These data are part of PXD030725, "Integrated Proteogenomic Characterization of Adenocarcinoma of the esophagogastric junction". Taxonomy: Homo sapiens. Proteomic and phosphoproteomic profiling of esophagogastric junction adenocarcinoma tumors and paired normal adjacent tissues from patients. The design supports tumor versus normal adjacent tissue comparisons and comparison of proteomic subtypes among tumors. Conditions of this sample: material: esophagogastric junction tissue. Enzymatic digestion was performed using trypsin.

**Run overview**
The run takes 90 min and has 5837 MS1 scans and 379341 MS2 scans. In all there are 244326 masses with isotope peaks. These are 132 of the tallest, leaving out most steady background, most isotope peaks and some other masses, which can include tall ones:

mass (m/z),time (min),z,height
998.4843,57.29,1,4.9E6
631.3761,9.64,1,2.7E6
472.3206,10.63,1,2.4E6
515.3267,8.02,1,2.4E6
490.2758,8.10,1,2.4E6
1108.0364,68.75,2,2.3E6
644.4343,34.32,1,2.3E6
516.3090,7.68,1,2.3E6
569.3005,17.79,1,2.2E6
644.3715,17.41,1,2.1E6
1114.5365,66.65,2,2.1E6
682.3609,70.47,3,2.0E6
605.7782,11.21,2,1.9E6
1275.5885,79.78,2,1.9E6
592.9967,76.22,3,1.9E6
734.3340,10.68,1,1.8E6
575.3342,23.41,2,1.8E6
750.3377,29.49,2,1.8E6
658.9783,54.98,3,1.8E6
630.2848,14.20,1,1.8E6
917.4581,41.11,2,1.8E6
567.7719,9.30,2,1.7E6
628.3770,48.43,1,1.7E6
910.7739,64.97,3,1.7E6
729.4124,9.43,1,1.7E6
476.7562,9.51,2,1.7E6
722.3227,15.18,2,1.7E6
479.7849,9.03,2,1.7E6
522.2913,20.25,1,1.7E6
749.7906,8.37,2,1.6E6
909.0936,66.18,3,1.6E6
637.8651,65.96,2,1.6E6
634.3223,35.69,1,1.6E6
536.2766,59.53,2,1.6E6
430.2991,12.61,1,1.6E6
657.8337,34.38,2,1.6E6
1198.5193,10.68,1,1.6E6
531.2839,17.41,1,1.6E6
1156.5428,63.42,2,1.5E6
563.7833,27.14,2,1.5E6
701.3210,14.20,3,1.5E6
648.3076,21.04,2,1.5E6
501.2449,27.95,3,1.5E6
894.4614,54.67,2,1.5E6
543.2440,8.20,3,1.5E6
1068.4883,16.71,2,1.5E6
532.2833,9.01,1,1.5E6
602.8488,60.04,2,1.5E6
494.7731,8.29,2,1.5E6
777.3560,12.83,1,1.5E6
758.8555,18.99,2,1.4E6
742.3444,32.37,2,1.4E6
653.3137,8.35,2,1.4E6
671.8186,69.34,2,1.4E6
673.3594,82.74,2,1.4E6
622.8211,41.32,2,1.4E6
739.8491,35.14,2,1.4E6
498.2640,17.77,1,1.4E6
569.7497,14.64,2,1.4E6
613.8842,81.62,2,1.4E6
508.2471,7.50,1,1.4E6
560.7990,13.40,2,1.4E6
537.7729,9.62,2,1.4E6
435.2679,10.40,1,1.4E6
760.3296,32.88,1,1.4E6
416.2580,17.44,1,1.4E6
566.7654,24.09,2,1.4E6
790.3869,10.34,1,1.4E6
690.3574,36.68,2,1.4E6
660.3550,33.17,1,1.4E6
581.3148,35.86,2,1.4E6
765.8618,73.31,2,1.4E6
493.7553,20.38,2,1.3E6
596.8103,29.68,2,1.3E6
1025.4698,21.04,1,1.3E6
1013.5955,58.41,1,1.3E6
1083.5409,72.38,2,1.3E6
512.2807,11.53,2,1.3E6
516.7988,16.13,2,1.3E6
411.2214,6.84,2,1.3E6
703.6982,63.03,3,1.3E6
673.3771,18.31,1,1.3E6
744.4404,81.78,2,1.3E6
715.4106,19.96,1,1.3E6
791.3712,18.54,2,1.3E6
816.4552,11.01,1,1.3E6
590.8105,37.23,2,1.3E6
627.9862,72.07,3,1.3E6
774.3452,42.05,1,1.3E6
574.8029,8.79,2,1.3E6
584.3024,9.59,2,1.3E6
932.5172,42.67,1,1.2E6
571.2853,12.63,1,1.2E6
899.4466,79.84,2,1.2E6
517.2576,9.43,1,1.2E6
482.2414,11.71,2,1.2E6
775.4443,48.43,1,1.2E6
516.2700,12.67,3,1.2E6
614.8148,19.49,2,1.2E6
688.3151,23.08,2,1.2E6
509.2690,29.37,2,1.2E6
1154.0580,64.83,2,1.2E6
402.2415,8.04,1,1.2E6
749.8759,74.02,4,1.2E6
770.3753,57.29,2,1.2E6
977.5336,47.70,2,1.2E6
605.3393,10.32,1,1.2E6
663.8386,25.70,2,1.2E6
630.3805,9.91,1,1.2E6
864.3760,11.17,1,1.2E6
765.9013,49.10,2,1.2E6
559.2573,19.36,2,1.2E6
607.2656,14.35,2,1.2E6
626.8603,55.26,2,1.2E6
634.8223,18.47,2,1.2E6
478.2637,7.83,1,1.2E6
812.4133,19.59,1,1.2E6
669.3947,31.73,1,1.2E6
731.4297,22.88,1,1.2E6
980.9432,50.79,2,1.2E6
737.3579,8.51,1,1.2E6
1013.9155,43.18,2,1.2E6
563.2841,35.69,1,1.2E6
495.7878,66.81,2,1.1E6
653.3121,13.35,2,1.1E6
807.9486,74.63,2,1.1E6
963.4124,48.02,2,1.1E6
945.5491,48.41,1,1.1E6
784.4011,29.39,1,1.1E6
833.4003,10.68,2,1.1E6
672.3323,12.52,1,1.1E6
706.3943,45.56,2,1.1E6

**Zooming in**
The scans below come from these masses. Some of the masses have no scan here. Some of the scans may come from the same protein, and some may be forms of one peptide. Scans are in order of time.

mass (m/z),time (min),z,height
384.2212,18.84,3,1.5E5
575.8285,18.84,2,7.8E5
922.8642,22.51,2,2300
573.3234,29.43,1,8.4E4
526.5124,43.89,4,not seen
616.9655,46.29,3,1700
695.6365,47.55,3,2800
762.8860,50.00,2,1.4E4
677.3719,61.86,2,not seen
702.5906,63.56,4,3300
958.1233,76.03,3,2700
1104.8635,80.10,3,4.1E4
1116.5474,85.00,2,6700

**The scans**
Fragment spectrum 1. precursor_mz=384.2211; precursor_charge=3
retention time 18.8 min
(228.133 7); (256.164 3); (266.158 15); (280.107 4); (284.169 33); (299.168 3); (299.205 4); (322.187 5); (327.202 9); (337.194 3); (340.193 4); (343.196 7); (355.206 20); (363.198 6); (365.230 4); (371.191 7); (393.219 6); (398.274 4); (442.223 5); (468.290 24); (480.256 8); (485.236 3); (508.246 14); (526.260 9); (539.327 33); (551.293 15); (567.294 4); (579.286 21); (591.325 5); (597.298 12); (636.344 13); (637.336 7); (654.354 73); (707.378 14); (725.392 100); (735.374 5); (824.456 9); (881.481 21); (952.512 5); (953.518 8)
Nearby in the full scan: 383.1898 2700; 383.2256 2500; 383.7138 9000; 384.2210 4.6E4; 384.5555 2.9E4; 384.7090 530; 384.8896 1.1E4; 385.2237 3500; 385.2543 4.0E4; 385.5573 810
Putative peptide: ALGSLPSGLAHK, fairly high
Fragment assignments: 284.169 is y_2; 355.206 is y_3; 468.290 is y_4; 539.327 is b_6

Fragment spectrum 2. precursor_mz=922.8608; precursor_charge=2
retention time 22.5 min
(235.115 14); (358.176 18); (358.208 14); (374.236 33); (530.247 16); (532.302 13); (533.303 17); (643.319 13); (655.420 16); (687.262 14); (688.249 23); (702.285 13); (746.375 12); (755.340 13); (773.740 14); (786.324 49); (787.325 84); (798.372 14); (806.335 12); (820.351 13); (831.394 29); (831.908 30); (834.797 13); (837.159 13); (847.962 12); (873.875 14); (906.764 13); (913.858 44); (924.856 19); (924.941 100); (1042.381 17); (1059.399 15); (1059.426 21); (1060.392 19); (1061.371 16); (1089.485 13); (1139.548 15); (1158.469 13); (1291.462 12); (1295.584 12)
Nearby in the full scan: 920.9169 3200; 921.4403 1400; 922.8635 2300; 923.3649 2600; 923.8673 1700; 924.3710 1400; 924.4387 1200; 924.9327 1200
Putative peptide: HPEC[+57.0215]YVC[+57.0215]TDC[+47.9847]GTNLK, very low
Fragment assignments: 235.115 is b_2; 374.236 is y_3; 532.302 is y_5; 687.262 is b_5; 786.324 is b_6; 913.858 is p-H2O++; 1042.381 is y_9-NH3; 1059.399 is y_9; 1158.469 is y_10

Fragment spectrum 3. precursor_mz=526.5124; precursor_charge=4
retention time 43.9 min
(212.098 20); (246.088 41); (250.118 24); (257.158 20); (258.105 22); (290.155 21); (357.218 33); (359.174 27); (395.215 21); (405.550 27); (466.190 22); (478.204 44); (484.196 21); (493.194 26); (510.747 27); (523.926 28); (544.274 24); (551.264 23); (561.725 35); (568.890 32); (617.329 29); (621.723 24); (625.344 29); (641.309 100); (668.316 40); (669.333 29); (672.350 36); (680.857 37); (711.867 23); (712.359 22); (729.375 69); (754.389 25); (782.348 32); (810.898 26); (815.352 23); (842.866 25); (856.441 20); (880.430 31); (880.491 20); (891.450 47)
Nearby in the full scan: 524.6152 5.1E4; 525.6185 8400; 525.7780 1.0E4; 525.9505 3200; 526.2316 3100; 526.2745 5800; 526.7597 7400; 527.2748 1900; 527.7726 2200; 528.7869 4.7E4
Putative peptide: MNLASEPQEVLHIGSAHNR, fairly high
Fragment assignments: 246.088 is b_2; 359.174 is b_3; 641.309 is y_6; 672.350 is y_12-NH3++; 680.857 is y_12++; 729.375 is y_13++; 754.389 is y_7; 891.450 is y_8

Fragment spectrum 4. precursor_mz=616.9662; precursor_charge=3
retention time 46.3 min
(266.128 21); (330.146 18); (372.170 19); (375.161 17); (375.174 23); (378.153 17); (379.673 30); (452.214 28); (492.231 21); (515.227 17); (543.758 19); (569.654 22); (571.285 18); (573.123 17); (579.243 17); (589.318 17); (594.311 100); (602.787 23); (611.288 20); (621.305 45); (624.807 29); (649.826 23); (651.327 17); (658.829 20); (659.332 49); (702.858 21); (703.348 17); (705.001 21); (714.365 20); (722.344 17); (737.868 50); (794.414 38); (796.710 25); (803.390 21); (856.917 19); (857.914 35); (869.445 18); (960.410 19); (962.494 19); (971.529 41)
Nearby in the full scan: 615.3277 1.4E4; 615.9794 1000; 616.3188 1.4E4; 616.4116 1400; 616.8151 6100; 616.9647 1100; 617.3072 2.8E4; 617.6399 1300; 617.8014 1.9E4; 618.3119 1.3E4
Putative peptide: M[+15.9949]NLASEPQEVLHIGSAH, fairly high
Fragment assignments: 375.174 is b_3; 515.227 is b_5-H2O; 594.311 is y_11++; 611.288 is p-NH3+++; 621.305 is y_6; 649.826 is y_12-H2O++; 658.829 is y_12++; 737.868 is y_14++; 794.414 is y_15++; 803.390 is b_15-NH3++; 962.494 is y_9

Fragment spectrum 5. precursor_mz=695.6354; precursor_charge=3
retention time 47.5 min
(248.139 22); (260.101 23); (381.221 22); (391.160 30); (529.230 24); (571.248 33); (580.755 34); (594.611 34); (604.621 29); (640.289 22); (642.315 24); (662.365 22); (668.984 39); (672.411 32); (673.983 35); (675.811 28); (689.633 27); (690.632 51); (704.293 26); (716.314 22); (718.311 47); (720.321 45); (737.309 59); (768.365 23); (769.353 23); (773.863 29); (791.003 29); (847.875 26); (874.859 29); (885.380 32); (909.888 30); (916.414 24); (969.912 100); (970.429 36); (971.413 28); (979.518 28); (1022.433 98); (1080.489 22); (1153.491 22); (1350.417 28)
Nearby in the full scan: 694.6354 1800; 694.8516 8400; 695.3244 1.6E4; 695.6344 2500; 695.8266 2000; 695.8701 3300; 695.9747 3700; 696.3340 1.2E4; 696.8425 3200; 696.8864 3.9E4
Putative peptide: FGDAC[+57.0215]VYLHGEVC[+57.0215]EIC[+57.0215]R, low
Fragment assignments: 391.160 is b_4; 571.248 is y_9-H2O++; 689.633 is p-H2O+++; 737.309 is y_5; 847.875 is y_13++; 1022.433 is y_8

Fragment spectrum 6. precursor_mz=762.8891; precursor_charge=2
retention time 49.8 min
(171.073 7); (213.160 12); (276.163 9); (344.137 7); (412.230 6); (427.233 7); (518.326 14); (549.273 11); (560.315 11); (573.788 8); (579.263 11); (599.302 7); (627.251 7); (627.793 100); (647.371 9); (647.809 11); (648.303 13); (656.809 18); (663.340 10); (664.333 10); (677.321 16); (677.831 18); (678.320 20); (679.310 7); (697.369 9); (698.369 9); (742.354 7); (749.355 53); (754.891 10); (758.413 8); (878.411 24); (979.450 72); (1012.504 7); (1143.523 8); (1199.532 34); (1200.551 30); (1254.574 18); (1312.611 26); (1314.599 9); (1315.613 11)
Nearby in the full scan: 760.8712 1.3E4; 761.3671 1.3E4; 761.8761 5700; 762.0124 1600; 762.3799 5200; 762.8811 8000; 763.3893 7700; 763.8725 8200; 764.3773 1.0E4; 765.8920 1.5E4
Putative peptide: IVLGYTEAELC[+57.0215]TR, high
Fragment assignments: 213.160 is b_2; 276.163 is y_2; 549.273 is y_4; 647.371 is b_6; 647.809 is y_11-H2O++; 648.303 is y_11-NH3++; 656.809 is y_11++; 678.320 is y_5; 749.355 is y_6; 758.413 is b_7-H2O; 878.411 is y_7; 979.450 is y_8; 1199.532 is y_10; 1312.611 is y_11

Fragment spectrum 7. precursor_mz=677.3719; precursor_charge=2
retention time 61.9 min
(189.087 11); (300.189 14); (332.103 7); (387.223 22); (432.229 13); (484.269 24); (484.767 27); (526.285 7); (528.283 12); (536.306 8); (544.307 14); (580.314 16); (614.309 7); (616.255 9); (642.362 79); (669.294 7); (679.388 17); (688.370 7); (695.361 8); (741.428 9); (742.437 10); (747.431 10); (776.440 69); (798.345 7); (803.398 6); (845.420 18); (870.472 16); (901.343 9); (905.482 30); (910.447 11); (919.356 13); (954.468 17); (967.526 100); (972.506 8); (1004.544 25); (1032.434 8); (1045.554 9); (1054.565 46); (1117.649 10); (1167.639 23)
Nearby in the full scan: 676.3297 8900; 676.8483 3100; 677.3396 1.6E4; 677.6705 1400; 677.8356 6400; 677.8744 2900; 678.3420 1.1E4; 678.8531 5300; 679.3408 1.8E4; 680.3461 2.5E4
Putative peptide: SVLSPEVPLPGMK, high
Fragment assignments: 300.189 is b_3; 387.223 is b_4; 432.229 is y_4; 484.269 is b_5; 528.283 is y_5-NH3; 536.306 is int PEVPL; 642.362 is y_6; 741.428 is y_7; 870.472 is y_8; 967.526 is y_9; 1054.565 is y_10; 1167.639 is y_11

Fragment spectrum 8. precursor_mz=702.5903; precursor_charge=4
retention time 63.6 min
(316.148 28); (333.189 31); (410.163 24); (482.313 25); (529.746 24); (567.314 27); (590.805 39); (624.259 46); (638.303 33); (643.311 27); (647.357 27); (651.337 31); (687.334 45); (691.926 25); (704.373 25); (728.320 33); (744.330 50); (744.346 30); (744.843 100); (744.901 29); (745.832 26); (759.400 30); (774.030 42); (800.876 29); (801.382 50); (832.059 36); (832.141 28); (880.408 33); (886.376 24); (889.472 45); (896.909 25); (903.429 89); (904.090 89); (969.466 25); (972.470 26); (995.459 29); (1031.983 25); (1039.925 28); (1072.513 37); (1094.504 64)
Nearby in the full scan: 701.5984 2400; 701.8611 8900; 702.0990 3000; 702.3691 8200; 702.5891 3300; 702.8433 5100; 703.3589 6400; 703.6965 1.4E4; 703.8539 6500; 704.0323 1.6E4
Putative peptide: no reliable match

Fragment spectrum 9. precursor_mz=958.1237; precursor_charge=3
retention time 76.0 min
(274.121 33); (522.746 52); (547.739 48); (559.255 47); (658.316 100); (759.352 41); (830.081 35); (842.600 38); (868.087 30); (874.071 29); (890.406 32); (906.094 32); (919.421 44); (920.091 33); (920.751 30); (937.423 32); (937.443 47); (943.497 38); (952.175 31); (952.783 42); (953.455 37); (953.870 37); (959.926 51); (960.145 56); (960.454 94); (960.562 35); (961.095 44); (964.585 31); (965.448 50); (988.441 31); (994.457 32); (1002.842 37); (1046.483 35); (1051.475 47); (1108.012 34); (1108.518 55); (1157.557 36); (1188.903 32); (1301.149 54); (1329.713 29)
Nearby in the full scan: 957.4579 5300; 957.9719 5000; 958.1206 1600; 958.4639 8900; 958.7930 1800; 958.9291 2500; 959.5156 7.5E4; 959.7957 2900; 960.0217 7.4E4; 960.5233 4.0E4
Putative peptide: LC[+57.0215]IGDVITAIDGENTSNMTHLEAQNR, low
Fragment assignments: 274.121 is b_2; 559.255 is b_5; 658.316 is b_6; 943.497 is b_9; 965.448 is y_17++; 1051.475 is y_19++; 1108.012 is y_20++; 1108.518 is y_20++ iso1; 1157.557 is y_21++

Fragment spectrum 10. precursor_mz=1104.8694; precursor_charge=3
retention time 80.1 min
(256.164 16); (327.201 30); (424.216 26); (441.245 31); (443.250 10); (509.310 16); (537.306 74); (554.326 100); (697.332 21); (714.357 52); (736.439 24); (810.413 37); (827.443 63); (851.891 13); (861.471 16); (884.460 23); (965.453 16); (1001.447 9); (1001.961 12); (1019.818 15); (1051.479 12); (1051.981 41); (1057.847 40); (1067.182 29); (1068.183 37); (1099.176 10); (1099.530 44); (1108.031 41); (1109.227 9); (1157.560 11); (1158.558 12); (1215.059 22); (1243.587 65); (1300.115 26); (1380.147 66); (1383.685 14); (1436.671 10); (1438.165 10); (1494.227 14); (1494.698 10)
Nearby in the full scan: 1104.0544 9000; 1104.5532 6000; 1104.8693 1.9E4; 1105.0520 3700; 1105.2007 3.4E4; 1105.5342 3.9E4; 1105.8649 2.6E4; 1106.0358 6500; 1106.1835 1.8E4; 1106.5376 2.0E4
Putative peptide: AALANLC[+57.0215]IGDVITAIDGENTSNMTHLEAQNR, fairly high
Fragment assignments: 256.164 is b_3; 327.201 is b_4; 424.216 is b_5-NH3; 441.245 is b_5; 537.306 is b_6-NH3; 554.326 is b_6; 697.332 is b_7-NH3; 714.357 is b_7; 810.413 is b_8-NH3; 827.443 is b_8; 884.460 is b_9; 965.453 is y_17++; 1019.818 is y_28+++; 1051.479 is y_19++; 1099.176 is p-NH3+++; 1099.530 is y_9; 1108.031 is y_20++; 1157.560 is y_21++; 1215.059 is y_22++; 1243.587 is y_23++; 1300.115 is y_24++; 1380.147 is y_25++; 1436.671 is y_26++

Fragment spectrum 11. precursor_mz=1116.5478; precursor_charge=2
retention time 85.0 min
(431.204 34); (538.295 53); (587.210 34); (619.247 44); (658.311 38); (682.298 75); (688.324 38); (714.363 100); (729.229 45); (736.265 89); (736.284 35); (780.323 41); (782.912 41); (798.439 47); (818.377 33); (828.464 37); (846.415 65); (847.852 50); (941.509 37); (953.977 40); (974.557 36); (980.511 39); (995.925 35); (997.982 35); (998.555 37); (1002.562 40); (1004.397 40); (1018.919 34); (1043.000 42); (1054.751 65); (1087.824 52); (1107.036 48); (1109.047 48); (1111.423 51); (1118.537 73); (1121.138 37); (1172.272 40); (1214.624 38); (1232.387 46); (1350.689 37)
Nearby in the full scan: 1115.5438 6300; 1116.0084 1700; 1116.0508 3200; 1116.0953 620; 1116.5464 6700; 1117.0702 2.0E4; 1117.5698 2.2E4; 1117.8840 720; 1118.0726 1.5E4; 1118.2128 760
Putative peptide: AALANLC[+57.0215]IGDVITAIDGENTSN, low
Fragment assignments: 714.363 is b_7; 736.265 is y_7; 1004.397 is y_10-NH3

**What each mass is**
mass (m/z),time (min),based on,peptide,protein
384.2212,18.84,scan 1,ALGSLPSGLAHK,ZNF648
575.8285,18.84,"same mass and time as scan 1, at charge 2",ALGSLPSGLAHK,ZNF648
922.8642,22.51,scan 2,HPEC[+57.0215]YVC[+57.0215]TDC[+47.9847]GTNLK (only a guess),"PDLIM1, if the peptide is right"
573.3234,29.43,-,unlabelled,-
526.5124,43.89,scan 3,MNLASEPQEVLHIGSAHNR,PDLIM1
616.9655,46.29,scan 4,M[+15.9949]NLASEPQEVLHIGSAH,PDLIM1
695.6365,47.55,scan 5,FGDAC[+57.0215]VYLHGEVC[+57.0215]EIC[+57.0215]R (uncertain),"MKRN2, if the peptide is right"
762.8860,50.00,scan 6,IVLGYTEAELC[+57.0215]TR,AHR
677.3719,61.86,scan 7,SVLSPEVPLPGMK,DOCK7
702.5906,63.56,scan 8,unlabelled,-
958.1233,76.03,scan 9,LC[+57.0215]IGDVITAIDGENTSNMTHLEAQNR (uncertain),"PDLIM1, if the peptide is right"
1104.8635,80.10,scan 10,AALANLC[+57.0215]IGDVITAIDGENTSNMTHLEAQNR,PDLIM1
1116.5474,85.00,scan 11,AALANLC[+57.0215]IGDVITAIDGENTSN (uncertain),"PDLIM1, if the peptide is right"

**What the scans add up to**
- Scans 3, 4 and 10: 3 peptides of PDZ and LIM domain protein 1 (PDLIM1, O00151). These scans cover residues 39-69 and 104-122 of its 329 residues. Scans 2, 9 and 11 may belong here too.